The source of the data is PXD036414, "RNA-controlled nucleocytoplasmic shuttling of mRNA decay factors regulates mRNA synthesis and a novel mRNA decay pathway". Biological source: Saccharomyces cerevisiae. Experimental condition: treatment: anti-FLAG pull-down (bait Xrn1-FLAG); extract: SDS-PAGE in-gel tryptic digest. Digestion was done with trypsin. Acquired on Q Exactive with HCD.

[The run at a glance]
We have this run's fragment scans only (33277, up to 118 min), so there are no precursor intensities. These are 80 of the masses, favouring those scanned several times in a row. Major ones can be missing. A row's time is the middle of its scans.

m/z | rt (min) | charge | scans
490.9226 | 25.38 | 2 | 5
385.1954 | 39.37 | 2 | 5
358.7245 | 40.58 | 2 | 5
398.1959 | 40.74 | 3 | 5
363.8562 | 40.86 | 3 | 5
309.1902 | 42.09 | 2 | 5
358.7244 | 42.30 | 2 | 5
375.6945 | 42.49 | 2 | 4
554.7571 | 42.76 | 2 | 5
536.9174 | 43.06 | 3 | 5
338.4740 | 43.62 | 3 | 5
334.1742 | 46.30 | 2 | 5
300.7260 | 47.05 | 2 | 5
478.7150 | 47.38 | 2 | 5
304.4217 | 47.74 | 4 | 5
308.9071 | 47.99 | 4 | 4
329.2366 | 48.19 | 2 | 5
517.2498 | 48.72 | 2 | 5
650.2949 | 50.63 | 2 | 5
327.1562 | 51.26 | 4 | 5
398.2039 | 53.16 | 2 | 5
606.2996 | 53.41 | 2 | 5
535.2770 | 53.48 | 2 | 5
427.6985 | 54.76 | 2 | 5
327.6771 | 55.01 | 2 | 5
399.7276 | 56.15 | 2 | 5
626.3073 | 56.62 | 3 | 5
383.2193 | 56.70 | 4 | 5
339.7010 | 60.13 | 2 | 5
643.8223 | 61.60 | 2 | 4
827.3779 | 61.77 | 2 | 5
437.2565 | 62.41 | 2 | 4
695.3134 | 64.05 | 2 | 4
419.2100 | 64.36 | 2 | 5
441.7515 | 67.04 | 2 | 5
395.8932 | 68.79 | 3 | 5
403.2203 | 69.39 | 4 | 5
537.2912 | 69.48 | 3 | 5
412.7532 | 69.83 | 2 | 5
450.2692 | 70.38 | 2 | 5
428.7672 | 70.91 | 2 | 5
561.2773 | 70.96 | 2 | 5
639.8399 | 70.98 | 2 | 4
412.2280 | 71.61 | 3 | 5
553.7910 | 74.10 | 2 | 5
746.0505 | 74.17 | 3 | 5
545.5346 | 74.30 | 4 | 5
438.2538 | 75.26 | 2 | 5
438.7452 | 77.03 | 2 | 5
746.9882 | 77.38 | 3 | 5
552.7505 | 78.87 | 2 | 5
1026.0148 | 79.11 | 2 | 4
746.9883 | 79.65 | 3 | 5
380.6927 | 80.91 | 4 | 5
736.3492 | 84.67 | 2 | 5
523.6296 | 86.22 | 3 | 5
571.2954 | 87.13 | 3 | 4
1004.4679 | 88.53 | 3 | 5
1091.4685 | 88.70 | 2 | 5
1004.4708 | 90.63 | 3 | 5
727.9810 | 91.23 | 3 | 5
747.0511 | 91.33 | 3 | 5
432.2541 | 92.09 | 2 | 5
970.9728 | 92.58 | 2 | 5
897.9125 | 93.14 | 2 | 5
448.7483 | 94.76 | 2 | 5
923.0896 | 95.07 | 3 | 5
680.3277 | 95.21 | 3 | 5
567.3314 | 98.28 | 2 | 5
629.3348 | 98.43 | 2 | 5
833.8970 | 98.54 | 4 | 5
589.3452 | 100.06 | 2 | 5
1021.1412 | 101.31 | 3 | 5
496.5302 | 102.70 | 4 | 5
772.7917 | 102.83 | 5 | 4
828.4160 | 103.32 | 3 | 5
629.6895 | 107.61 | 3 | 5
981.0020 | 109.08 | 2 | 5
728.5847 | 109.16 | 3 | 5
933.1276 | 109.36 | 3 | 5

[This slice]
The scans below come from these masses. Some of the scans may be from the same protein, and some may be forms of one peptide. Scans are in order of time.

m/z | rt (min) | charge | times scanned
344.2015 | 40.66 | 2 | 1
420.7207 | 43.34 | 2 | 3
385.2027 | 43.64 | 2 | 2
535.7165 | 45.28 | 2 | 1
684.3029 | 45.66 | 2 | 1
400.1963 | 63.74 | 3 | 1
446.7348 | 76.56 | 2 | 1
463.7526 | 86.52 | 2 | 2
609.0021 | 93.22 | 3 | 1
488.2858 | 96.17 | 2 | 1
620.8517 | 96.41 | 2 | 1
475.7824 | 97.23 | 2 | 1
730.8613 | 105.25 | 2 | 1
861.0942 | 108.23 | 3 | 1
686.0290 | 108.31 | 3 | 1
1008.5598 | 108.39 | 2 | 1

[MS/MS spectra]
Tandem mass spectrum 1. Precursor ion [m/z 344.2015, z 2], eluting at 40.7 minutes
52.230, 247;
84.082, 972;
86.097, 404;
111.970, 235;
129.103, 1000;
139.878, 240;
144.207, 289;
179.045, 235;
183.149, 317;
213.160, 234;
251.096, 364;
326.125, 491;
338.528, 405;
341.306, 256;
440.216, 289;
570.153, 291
Call: no reliable match

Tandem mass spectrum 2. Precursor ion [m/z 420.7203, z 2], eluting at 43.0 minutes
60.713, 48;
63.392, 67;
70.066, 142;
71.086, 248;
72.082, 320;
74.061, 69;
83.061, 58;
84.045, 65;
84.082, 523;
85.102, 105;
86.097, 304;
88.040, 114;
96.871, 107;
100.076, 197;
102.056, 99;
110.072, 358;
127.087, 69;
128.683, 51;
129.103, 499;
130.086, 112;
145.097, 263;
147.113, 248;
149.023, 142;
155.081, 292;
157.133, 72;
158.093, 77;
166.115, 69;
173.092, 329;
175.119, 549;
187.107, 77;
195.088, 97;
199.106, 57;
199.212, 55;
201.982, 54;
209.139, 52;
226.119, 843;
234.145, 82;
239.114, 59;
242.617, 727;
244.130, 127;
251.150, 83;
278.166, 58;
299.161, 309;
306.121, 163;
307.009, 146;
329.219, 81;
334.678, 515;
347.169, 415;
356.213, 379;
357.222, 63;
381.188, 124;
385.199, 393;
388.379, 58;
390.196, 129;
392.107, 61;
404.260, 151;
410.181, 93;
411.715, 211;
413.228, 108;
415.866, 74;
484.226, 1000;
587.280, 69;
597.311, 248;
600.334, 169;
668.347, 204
Call: ATAIHGDR - 99%
Peaks accounted for:
| m/z | ion |
|---|---|
| 175.119 | y1 |
| 347.169 | y3 |
| 484.226 | y4 |
| 242.617 | y4^2 |
| 597.311 | y5 |
| 299.161 | y5^2 |
| 668.347 | y6 |
| 334.678 | y6^2 |
| 385.199 | y7^2 |
| 173.092 | b2 |
| 244.130 | b3 |
| 158.093 | y1-17 |
| 155.081 | b2-18 |
| 226.119 | b3-18 |
| 145.097 | a2 |
| 411.715 | parent-18^2 |
| 195.088 | HG internal |
| 251.150 | IH internal |
| 74.061 | imm. T |
| 86.097 | imm. L/I |
| 88.040 | imm. D |
| 110.072 | imm. H |

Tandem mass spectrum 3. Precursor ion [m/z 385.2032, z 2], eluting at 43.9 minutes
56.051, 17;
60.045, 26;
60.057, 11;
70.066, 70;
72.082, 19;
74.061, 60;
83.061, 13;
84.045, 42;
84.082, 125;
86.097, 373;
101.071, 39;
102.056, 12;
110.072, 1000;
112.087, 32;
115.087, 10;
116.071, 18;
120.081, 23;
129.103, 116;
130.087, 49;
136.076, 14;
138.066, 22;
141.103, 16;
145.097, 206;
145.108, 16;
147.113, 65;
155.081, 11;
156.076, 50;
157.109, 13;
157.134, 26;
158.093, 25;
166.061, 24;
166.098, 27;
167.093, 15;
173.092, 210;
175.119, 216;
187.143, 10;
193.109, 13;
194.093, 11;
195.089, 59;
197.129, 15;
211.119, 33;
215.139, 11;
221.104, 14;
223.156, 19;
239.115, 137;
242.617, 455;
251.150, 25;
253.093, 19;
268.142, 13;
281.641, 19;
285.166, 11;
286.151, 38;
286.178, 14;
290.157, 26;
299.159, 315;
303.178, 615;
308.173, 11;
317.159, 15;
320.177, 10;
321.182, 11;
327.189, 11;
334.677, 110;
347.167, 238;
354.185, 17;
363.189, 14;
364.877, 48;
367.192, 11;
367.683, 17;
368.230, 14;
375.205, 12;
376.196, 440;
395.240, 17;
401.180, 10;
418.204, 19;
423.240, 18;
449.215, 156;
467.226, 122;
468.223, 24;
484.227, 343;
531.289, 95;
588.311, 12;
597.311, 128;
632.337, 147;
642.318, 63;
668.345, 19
Compared with scan 2, this peptide measures about 71.03 Da lighter. The peaks in common include scan 2's y1, y3, y4, y4^2, y5, y5^2, y6 and y6^2. Shifted by that mass: that scan's b3 to 173.092 (b2 here).
Call: TAIHGDR - 95%
Peaks accounted for:
| m/z | ion |
|---|---|
| 175.119 | y1 |
| 347.167 | y3 |
| 484.227 | y4 |
| 242.617 | y4^2 |
| 597.311 | y5 |
| 299.159 | y5^2 |
| 668.345 | y6 |
| 334.677 | y6^2 |
| 173.092 | b2 |
| 286.178 | b3 |
| 423.240 | b4 |
| 157.109 | y1-18 |
| 158.093 | y1-17 |
| 290.157 | y5-18^2 |
| 155.081 | b2-18 |
| 74.061 | a1 |
| 145.097 | a2 |
| 395.240 | a4 |
| 376.196 | parent-18^2 |
| 167.093 | HG-28 internal |
| 195.089 | HG internal |
| 223.156 | IH-28 internal |
| 251.150 | IH internal |
| 308.173 | IHG internal |
| 86.097 | imm. L/I |
| 110.072 | imm. H |
| 112.087 | imm. R-17 |

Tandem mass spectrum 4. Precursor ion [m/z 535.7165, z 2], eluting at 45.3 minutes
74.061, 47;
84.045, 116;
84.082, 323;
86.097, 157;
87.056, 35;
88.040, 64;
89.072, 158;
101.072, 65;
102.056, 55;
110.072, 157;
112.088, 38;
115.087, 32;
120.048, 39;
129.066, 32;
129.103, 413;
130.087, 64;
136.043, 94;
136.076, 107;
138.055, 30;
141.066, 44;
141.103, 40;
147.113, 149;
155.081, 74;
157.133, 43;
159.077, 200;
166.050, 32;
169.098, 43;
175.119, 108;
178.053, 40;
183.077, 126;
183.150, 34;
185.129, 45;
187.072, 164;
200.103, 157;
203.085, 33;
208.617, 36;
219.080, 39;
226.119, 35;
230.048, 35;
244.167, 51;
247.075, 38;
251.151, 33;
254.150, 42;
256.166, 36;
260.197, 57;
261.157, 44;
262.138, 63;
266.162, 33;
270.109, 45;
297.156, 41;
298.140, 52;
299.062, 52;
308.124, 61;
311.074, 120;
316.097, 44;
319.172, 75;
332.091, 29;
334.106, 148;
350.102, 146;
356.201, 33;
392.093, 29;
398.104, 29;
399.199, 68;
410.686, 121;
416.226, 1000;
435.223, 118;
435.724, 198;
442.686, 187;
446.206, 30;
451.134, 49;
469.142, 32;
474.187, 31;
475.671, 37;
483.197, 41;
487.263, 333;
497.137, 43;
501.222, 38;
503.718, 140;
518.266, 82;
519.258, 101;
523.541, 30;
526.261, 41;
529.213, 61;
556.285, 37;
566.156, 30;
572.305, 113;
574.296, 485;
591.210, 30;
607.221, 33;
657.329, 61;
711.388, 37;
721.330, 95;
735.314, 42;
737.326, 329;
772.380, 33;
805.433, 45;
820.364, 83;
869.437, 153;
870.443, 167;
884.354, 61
Call: DAM(ox)M(diox)SAPGSR - 90%
Peaks accounted for:
| m/z | ion |
|---|---|
| 175.119 | y1 |
| 319.172 | y3 |
| 416.226 | y4 |
| 487.263 | y5 |
| 574.296 | y6 |
| 737.326 | y7 |
| 884.354 | y8 |
| 442.686 | y8^2 |
| 187.072 | b2 |
| 334.106 | b3 |
| 497.137 | b4 |
| 399.199 | y4-17 |
| 556.285 | y6-18 |
| 820.364 | y8-64 |
| 410.686 | y8-64^2 |
| 270.109 | b3-64 |
| 316.097 | b3-18 |
| 566.156 | b5-18 |
| 591.210 | b6-64 |
| 88.040 | a1 |
| 159.077 | a2 |
| 469.142 | a4 |
| 503.718 | parent-64^2 |
| 226.119 | APG internal |
| 398.104 | M(ox)M(diox)S internal |
| 112.088 | imm. R-17 |

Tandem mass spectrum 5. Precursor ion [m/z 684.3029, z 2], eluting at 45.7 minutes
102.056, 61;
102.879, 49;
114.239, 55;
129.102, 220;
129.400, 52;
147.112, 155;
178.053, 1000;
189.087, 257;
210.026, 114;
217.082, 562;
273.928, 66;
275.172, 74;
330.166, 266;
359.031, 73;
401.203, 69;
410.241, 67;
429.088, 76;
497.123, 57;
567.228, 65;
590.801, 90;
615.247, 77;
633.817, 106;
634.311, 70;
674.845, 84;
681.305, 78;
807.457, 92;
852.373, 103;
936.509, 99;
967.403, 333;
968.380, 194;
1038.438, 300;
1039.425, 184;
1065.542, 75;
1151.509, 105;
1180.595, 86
Call: SELAN(deam)GNSSADSSK - 90%
Peaks accounted for:
| m/z | ion |
|---|---|
| 147.112 | y1 |
| 681.305 | y7 |
| 852.373 | y9 |
| 967.403 | y10 |
| 1038.438 | y11 |
| 1151.509 | y12 |
| 217.082 | b2 |
| 330.166 | b3 |
| 401.203 | b4 |
| 129.102 | y1-18 |
| 189.087 | a2 |
| 102.056 | imm. E |

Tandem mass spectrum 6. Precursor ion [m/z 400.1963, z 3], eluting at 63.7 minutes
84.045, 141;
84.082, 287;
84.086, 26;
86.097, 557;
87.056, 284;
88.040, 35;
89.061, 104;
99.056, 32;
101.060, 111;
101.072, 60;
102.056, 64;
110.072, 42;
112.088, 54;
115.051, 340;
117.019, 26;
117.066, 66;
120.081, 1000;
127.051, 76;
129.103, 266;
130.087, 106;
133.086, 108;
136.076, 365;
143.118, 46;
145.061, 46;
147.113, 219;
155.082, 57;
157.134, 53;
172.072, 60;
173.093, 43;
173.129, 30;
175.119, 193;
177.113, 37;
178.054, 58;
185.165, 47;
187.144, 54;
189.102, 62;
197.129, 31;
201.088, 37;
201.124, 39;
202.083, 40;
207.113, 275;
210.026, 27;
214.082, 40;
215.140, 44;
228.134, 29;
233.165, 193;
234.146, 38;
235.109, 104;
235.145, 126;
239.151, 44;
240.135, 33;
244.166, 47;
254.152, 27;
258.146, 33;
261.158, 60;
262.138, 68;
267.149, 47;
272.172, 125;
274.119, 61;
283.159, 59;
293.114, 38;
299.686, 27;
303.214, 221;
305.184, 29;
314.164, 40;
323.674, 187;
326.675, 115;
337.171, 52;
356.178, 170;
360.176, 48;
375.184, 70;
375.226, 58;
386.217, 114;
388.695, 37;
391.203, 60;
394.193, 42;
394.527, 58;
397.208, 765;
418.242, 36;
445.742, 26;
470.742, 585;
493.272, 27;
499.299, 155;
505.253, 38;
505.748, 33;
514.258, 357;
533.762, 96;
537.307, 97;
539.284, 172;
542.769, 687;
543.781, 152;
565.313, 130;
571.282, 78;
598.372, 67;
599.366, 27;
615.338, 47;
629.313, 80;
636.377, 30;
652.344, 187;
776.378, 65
Call: GGGSFFSNNRR - 99%
Peaks accounted for:
| m/z | ion |
|---|---|
| 175.119 | y1 |
| 323.674 | y5^2 |
| 397.208 | y6^2 |
| 470.742 | y7^2 |
| 514.258 | y8^2 |
| 542.769 | y9^2 |
| 571.282 | y10^2 |
| 115.051 | b2 |
| 172.072 | b3 |
| 629.313 | y5-17 |
| 776.378 | y6-17 |
| 388.695 | y6-17^2 |
| 505.253 | y8-18^2 |
| 505.748 | y8-17^2 |
| 533.762 | y9-18^2 |
| 87.056 | a2 |
| 394.193 | parent-18^3 |
| 117.066 | GS-28 internal |
| 127.051 | GS-18 internal |
| 145.061 | GS internal |
| 202.083 | SN internal |
| 207.113 | SF-28 internal |
| 235.109 | SF internal |
| 112.088 | imm. R-17 |
| 120.081 | imm. F |
| 394.527 | parent-18^3 13C |

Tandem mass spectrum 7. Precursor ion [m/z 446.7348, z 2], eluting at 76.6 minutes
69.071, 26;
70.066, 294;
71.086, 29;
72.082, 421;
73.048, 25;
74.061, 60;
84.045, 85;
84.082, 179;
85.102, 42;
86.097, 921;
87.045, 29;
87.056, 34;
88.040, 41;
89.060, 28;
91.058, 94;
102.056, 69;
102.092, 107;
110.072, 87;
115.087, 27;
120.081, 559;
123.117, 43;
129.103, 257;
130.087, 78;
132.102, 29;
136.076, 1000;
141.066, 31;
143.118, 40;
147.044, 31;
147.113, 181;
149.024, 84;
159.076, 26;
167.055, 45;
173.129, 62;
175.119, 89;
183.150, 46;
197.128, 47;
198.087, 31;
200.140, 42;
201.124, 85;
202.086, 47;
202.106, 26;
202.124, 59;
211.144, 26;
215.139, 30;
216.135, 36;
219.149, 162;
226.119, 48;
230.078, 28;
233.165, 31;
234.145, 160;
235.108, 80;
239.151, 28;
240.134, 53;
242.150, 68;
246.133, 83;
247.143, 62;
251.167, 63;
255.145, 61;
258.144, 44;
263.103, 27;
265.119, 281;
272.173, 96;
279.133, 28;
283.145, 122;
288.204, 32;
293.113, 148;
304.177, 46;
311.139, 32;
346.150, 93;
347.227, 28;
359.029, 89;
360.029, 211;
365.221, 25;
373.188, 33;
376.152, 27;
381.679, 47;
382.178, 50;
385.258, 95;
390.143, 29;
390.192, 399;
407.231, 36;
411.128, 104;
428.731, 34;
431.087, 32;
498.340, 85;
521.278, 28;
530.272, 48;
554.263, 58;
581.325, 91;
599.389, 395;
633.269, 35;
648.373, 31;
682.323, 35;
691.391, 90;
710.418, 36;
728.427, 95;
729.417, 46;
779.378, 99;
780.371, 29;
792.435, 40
Call: IPQFMEK - 85%
Peaks accounted for:
| m/z | ion |
|---|---|
| 147.113 | y1 |
| 554.263 | y4 |
| 682.323 | y5 |
| 779.378 | y6 |
| 390.192 | y6^2 |
| 211.144 | b2 |
| 129.103 | y1-18 |
| 130.087 | y1-17 |
| 258.144 | y2-18 |
| 381.679 | y6-17^2 |
| 183.150 | a2 |
| 373.188 | PQF internal |
| 633.269 | PQFME internal |
| 70.066 | imm. P |
| 84.045 | imm. E-18 |
| 84.082 | imm. K-17 |
| 86.097 | imm. L/I |
| 102.056 | imm. E |
| 120.081 | imm. F |

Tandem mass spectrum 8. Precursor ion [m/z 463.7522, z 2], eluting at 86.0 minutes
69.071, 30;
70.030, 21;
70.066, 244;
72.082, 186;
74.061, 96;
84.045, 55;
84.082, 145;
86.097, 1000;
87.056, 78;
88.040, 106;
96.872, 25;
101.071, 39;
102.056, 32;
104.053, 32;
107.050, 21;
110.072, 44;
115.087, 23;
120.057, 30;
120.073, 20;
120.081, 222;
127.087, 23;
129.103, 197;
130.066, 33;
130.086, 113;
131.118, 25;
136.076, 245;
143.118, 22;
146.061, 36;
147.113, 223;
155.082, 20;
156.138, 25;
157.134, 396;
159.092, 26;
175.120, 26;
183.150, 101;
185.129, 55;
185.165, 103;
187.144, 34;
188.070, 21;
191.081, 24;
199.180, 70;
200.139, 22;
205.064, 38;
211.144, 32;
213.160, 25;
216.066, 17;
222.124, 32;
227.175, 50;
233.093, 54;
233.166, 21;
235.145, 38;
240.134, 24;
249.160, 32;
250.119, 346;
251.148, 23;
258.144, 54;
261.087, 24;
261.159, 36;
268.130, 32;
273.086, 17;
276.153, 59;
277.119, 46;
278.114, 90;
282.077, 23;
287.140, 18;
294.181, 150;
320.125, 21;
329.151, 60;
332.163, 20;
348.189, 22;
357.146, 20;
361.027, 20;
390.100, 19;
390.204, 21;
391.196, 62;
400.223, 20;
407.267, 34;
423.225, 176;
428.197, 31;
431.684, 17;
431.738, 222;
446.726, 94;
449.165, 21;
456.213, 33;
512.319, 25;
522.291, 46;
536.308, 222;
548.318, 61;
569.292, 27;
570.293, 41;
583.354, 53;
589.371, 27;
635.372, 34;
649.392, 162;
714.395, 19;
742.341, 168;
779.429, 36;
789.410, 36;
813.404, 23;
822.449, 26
Call: NYILFEK - 98%
Peaks accounted for:
| m/z | ion |
|---|---|
| 147.113 | y1 |
| 276.153 | y2 |
| 423.225 | y3 |
| 536.308 | y4 |
| 649.392 | y5 |
| 278.114 | b2 |
| 391.196 | b3 |
| 129.103 | y1-18 |
| 130.086 | y1-17 |
| 258.144 | y2-18 |
| 261.087 | b2-17 |
| 87.056 | a1 |
| 250.119 | a2 |
| 199.180 | IL-28 internal |
| 227.175 | IL internal |
| 233.166 | LF-28 internal |
| 261.159 | LF internal |
| 277.119 | FE internal |
| 390.204 | LFE internal |
| 84.045 | imm. E-18 |
| 84.082 | imm. K-17 |
| 86.097 | imm. L/I |
| 102.056 | imm. E |
| 120.081 | imm. F |
| 136.076 | imm. Y |

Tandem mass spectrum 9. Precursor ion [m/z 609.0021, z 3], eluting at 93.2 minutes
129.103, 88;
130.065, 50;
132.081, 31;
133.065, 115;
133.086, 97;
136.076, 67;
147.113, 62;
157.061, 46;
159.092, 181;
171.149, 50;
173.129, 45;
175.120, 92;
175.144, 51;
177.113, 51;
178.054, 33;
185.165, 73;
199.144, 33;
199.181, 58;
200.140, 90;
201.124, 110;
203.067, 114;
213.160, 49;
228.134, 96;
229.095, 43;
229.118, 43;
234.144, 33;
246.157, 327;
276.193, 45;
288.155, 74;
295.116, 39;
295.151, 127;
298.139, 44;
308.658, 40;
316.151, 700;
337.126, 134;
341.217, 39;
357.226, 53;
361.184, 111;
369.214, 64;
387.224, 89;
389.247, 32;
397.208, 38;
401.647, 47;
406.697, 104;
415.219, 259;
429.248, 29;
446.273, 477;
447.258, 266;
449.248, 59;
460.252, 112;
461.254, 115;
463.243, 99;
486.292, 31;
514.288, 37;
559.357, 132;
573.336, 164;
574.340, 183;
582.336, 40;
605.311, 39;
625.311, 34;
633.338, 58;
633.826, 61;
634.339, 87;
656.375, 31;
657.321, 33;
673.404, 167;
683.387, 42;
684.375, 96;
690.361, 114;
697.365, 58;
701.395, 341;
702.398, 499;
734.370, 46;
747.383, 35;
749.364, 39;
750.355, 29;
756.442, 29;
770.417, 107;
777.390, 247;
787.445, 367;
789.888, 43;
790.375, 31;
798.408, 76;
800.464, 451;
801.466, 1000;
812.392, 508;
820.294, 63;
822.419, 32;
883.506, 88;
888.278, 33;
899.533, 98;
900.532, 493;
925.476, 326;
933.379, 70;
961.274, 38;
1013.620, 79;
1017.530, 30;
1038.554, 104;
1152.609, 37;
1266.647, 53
Call: SRLPQDDILNNIGTLR - 99%
Peaks accounted for:
| m/z | ion |
|---|---|
| 175.120 | y1 |
| 389.247 | y3 |
| 446.273 | y4 |
| 559.357 | y5 |
| 673.404 | y6 |
| 787.445 | y7 |
| 900.532 | y8 |
| 1013.620 | y9 |
| 357.226 | b3 |
| 582.336 | b5 |
| 697.365 | b6 |
| 812.392 | b7 |
| 406.697 | b7^2 |
| 925.476 | b8 |
| 463.243 | b8^2 |
| 1038.554 | b9 |
| 1152.609 | b10 |
| 1266.647 | b11 |
| 633.826 | b11^2 |
| 690.361 | b12^2 |
| 429.248 | y4-17 |
| 656.375 | y6-17 |
| 770.417 | y7-17 |
| 883.506 | y8-17 |
| 625.311 | b11-17^2 |
| 341.217 | ILN internal |

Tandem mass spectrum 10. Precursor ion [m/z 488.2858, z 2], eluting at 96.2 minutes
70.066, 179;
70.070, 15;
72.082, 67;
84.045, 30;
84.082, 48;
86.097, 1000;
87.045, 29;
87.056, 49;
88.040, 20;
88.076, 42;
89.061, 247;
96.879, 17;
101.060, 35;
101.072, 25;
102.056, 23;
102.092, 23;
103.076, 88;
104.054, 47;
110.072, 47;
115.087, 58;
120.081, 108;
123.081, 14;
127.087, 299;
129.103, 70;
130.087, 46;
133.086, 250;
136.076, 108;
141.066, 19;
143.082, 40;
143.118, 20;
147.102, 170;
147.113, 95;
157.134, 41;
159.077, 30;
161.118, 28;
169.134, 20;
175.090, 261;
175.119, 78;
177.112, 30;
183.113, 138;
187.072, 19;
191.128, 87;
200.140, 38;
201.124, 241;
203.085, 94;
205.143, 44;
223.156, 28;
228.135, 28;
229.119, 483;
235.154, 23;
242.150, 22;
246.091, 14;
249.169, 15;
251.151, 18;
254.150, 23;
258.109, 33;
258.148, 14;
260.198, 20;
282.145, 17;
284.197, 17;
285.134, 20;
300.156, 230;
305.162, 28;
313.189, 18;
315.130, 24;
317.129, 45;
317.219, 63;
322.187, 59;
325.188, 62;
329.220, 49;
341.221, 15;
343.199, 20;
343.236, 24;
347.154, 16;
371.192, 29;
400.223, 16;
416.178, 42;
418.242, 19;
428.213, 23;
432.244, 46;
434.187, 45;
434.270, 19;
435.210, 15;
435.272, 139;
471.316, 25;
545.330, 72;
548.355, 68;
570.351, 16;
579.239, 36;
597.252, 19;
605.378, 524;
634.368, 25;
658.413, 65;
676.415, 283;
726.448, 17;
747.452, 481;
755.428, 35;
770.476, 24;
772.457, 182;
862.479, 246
Call: LDAAGILFR - 99%
Peaks accounted for:
| m/z | ion |
|---|---|
| 175.119 | y1 |
| 322.187 | y2 |
| 435.272 | y3 |
| 548.355 | y4 |
| 605.378 | y5 |
| 676.415 | y6 |
| 747.452 | y7 |
| 862.479 | y8 |
| 229.119 | b2 |
| 300.156 | b3 |
| 371.192 | b4 |
| 428.213 | b5 |
| 305.162 | y2-17 |
| 418.242 | y3-17 |
| 282.145 | b3-18 |
| 201.124 | a2 |
| 343.199 | a4 |
| 115.087 | AA-28 internal |
| 143.082 | AA internal |
| 159.077 | DA-28 internal |
| 187.072 | DA internal |
| 242.150 | AGI internal |
| 258.109 | DAA internal |
| 284.197 | GIL internal |
| 313.189 | AAGI internal |
| 315.130 | DAAG internal |
| 86.097 | imm. L/I |
| 88.040 | imm. D |
| 120.081 | imm. F |

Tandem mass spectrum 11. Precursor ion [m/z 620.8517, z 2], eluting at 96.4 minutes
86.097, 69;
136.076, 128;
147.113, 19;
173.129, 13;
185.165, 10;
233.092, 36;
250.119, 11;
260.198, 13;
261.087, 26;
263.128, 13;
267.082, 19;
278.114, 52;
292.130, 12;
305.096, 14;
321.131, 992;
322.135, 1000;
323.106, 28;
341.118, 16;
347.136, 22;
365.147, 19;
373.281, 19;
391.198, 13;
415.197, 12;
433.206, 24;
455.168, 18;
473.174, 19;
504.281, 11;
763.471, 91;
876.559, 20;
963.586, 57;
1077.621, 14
Call: YNSIYQVLIK - 99%
Peaks accounted for:
| m/z | ion |
|---|---|
| 147.113 | y1 |
| 260.198 | y2 |
| 373.281 | y3 |
| 763.471 | y6 |
| 876.559 | y7 |
| 963.586 | y8 |
| 1077.621 | y9 |
| 278.114 | b2 |
| 365.147 | b3 |
| 261.087 | b2-17 |
| 347.136 | b3-18 |
| 250.119 | a2 |
| 86.097 | imm. L/I |
| 136.076 | imm. Y |

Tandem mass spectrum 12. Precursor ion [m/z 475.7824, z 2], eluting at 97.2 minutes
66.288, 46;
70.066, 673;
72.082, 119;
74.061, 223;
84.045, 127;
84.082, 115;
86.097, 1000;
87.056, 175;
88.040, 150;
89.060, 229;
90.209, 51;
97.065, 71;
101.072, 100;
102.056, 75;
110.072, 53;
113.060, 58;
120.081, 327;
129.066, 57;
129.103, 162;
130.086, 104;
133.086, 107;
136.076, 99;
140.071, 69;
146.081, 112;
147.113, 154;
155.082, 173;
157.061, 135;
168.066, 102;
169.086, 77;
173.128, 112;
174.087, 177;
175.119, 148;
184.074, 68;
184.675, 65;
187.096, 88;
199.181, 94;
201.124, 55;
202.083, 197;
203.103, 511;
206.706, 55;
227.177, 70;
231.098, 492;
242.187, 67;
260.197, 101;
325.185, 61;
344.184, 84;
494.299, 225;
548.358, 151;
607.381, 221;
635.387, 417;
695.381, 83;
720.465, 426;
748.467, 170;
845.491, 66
Call: TELISFLK - 99%
Peaks accounted for:
| m/z | ion |
|---|---|
| 147.113 | y1 |
| 260.197 | y2 |
| 494.299 | y4 |
| 607.381 | y5 |
| 720.465 | y6 |
| 231.098 | b2 |
| 344.184 | b3 |
| 129.103 | y1-18 |
| 130.086 | y1-17 |
| 242.187 | y2-18 |
| 74.061 | a1 |
| 203.103 | a2 |
| 173.128 | IS-28 internal |
| 199.181 | LI-28 internal |
| 201.124 | IS internal |
| 227.177 | LI internal |
| 84.045 | imm. E-18 |
| 84.082 | imm. K-17 |
| 86.097 | imm. L/I |
| 102.056 | imm. E |
| 120.081 | imm. F |

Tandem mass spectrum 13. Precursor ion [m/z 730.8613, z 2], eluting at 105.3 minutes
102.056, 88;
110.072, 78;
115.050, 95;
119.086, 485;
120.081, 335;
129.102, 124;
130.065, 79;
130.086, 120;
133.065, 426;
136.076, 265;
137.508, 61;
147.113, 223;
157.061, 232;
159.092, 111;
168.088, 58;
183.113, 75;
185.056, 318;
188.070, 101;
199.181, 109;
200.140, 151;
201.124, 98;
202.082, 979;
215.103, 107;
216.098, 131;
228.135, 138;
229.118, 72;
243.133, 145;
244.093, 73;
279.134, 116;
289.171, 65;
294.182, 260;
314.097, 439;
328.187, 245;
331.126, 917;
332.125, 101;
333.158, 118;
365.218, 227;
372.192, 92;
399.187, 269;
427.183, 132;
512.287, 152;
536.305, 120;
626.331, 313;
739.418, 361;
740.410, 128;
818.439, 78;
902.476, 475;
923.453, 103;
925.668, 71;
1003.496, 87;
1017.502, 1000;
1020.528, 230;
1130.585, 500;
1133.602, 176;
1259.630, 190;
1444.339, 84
Call: SNELDYLNFAFK - 99%
Peaks accounted for:
| m/z | ion |
|---|---|
| 147.113 | y1 |
| 294.182 | y2 |
| 365.218 | y3 |
| 512.287 | y4 |
| 626.331 | y5 |
| 739.418 | y6 |
| 902.476 | y7 |
| 1017.502 | y8 |
| 1130.585 | y9 |
| 1259.630 | y10 |
| 202.082 | b2 |
| 331.126 | b3 |
| 129.102 | y1-18 |
| 130.086 | y1-17 |
| 185.056 | b2-17 |
| 314.097 | b3-17 |
| 427.183 | b4-17 |
| 200.140 | LN-28 internal |
| 201.124 | LD-28 internal |
| 216.098 | NE-28 internal |
| 228.135 | LN internal |
| 229.118 | LD internal |
| 243.133 | EL internal |
| 244.093 | NE internal |
| 333.158 | NFA internal |
| 102.056 | imm. E |
| 120.081 | imm. F |
| 136.076 | imm. Y |

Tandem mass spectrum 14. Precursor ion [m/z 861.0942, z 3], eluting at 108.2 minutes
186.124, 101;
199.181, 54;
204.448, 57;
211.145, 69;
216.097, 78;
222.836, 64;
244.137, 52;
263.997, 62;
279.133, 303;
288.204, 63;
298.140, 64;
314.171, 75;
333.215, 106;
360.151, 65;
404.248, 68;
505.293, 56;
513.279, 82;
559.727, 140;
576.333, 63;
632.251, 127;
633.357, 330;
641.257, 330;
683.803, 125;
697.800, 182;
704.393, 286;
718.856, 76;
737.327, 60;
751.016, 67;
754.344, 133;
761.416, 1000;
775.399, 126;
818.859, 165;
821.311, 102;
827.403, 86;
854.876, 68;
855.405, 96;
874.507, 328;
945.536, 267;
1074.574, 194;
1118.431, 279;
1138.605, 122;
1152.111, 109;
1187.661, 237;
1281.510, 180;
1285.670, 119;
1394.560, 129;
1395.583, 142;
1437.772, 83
Call: KC(cam)DSSENPAEYILEAIGAGATASVK - 90%
Peaks accounted for:
| m/z | ion |
|---|---|
| 333.215 | y3 |
| 404.248 | y4 |
| 505.293 | y5 |
| 576.333 | y6 |
| 633.357 | y7 |
| 704.393 | y8 |
| 761.416 | y9 |
| 874.507 | y10 |
| 945.536 | y11 |
| 1074.574 | y12 |
| 1187.661 | y13 |
| 821.311 | b7 |
| 1118.431 | b10 |
| 559.727 | b10^2 |
| 1281.510 | b11 |
| 641.257 | b11^2 |
| 697.800 | b12^2 |
| 754.344 | b13^2 |
| 818.859 | b14^2 |
| 632.251 | b11-18^2 |
| 855.405 | parent-17^3 |
| 298.140 | PAE internal |
| 314.171 | LEA internal |

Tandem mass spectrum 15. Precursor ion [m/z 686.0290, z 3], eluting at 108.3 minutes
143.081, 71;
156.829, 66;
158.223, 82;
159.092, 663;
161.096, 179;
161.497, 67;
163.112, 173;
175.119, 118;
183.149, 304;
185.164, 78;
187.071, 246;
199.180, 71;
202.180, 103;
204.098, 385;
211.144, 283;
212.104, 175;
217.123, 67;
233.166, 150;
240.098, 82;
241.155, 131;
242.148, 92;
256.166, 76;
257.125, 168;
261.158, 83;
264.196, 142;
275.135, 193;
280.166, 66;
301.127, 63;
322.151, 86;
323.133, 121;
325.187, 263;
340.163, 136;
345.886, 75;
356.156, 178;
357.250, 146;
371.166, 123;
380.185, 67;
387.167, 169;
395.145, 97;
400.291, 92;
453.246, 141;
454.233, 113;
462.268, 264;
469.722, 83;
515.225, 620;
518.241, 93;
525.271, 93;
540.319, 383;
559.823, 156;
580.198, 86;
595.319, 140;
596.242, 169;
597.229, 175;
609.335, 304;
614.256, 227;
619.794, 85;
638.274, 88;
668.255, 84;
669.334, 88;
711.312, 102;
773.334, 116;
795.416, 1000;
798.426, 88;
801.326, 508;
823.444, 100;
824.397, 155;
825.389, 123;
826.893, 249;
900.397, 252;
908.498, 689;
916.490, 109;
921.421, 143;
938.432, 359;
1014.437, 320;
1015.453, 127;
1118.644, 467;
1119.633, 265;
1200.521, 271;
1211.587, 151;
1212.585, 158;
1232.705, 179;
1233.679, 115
Call: QQNQDPINPLIWFSISR - 99%
Peaks accounted for:
| m/z | ion |
|---|---|
| 175.119 | y1 |
| 462.268 | y4 |
| 609.335 | y5 |
| 795.416 | y6 |
| 908.498 | y7 |
| 1118.644 | y9 |
| 559.823 | y9^2 |
| 257.125 | b2 |
| 371.166 | b3 |
| 614.256 | b5 |
| 711.312 | b6 |
| 824.397 | b7 |
| 938.432 | b8 |
| 240.098 | b2-17 |
| 596.242 | b5-18 |
| 597.229 | b5-17 |
| 921.421 | b8-17 |
| 325.187 | PIN internal |
| 454.233 | QDPI internal |
| 159.092 | imm. W |

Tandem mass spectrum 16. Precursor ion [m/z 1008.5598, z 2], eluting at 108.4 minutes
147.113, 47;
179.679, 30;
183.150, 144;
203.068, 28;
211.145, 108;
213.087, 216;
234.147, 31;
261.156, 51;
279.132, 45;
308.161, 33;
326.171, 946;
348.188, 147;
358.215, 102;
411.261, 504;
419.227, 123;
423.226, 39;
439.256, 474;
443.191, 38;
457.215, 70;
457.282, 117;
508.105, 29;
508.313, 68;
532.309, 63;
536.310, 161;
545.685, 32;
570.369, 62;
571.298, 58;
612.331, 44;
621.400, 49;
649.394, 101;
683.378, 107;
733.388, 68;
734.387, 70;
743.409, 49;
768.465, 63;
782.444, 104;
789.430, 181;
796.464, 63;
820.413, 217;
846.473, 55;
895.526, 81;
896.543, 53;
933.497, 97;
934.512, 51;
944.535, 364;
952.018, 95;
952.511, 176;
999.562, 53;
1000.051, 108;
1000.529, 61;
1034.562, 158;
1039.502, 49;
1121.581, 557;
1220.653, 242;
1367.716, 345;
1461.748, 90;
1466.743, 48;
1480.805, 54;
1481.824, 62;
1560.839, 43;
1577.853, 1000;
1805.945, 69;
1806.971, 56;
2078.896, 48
Call: IPDLPIFVSTLSNSLASNK - 99%
Peaks accounted for:
| m/z | ion |
|---|---|
| 147.113 | y1 |
| 261.156 | y2 |
| 348.188 | y3 |
| 419.227 | y4 |
| 532.309 | y5 |
| 733.388 | y7 |
| 820.413 | y8 |
| 933.497 | y9 |
| 1034.562 | y10 |
| 1121.581 | y11 |
| 1220.653 | y12 |
| 1367.716 | y13 |
| 1480.805 | y14 |
| 1577.853 | y15 |
| 789.430 | y15^2 |
| 1805.945 | y17 |
| 952.018 | y18^2 |
| 211.145 | b2 |
| 326.171 | b3 |
| 439.256 | b4 |
| 536.310 | b5 |
| 649.394 | b6 |
| 796.464 | b7 |
| 895.526 | b8 |
| 1560.839 | y15-17 |
| 308.161 | b3-18 |
| 183.150 | a2 |
| 411.261 | a4 |
| 508.313 | a5 |
| 621.400 | a6 |
| 768.465 | a7 |
| 999.562 | parent-18^2 |
| 1000.051 | parent-17^2 |
| 213.087 | PD internal |
| 358.215 | PIF internal |
| 423.226 | PDLP internal |
| 457.282 | PIFV internal |
| 683.378 | PDLPIF internal |
| 952.511 | y18^2 13C |

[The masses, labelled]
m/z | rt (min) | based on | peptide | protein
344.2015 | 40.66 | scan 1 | unlabelled | -
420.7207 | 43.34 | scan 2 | ATAIHGDR | DED1 (or a close relative)
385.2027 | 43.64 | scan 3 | TAIHGDR | DED1 (or a close relative)
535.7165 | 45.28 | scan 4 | DAM(ox)M(diox)SAPGSR | DED1
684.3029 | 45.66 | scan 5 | SELAN(deam)GNSSADSSK | URB1
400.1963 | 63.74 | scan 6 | GGGSFFSNNRR | DED1
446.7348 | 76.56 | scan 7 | IPQFMEK | URB1
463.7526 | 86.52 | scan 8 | NYILFEK | EBS1
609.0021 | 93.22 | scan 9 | SRLPQDDILNNIGTLR | URB1
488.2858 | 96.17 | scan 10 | LDAAGILFR | URB1
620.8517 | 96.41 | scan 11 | YNSIYQVLIK | URB1
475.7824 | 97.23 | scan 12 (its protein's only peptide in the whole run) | TELISFLK | SHE4 (rests on one peptide)
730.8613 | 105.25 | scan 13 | SNELDYLNFAFK | EBS1
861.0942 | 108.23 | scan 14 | KC(cam)DSSENPAEYILEAIGAGATASVK | SNQ2
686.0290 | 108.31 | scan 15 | QQNQDPINPLIWFSISR | URB1
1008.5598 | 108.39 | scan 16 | IPDLPIFVSTLSNSLASNK | URB1

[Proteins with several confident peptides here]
- Scans 2, 3, 4 and 6: 4 peptides of ATP-dependent RNA helicase DED1 (DED1, P06634). These scans cover residues 52-62, 426-433 and 531-540 of its 604 residues. 2 of the peptides could also come from a close relative.
- Scans 5, 7, 9, 10, 11, 15 and 16: 7 peptides of Nucleolar pre-ribosomal-associated protein 1 (URB1, P34241). These scans cover residues 172-185, 403-409, 488-506, 791-799, 1518-1527, 1534-1550 and 1695-1710 of its 1764 residues.
- Scans 8 and 13: 2 peptides of Nonsense-mediated mRNA decay factor EBS1 (EBS1, Q03466). These scans cover residues 101-107 and 406-417 of its 884 residues.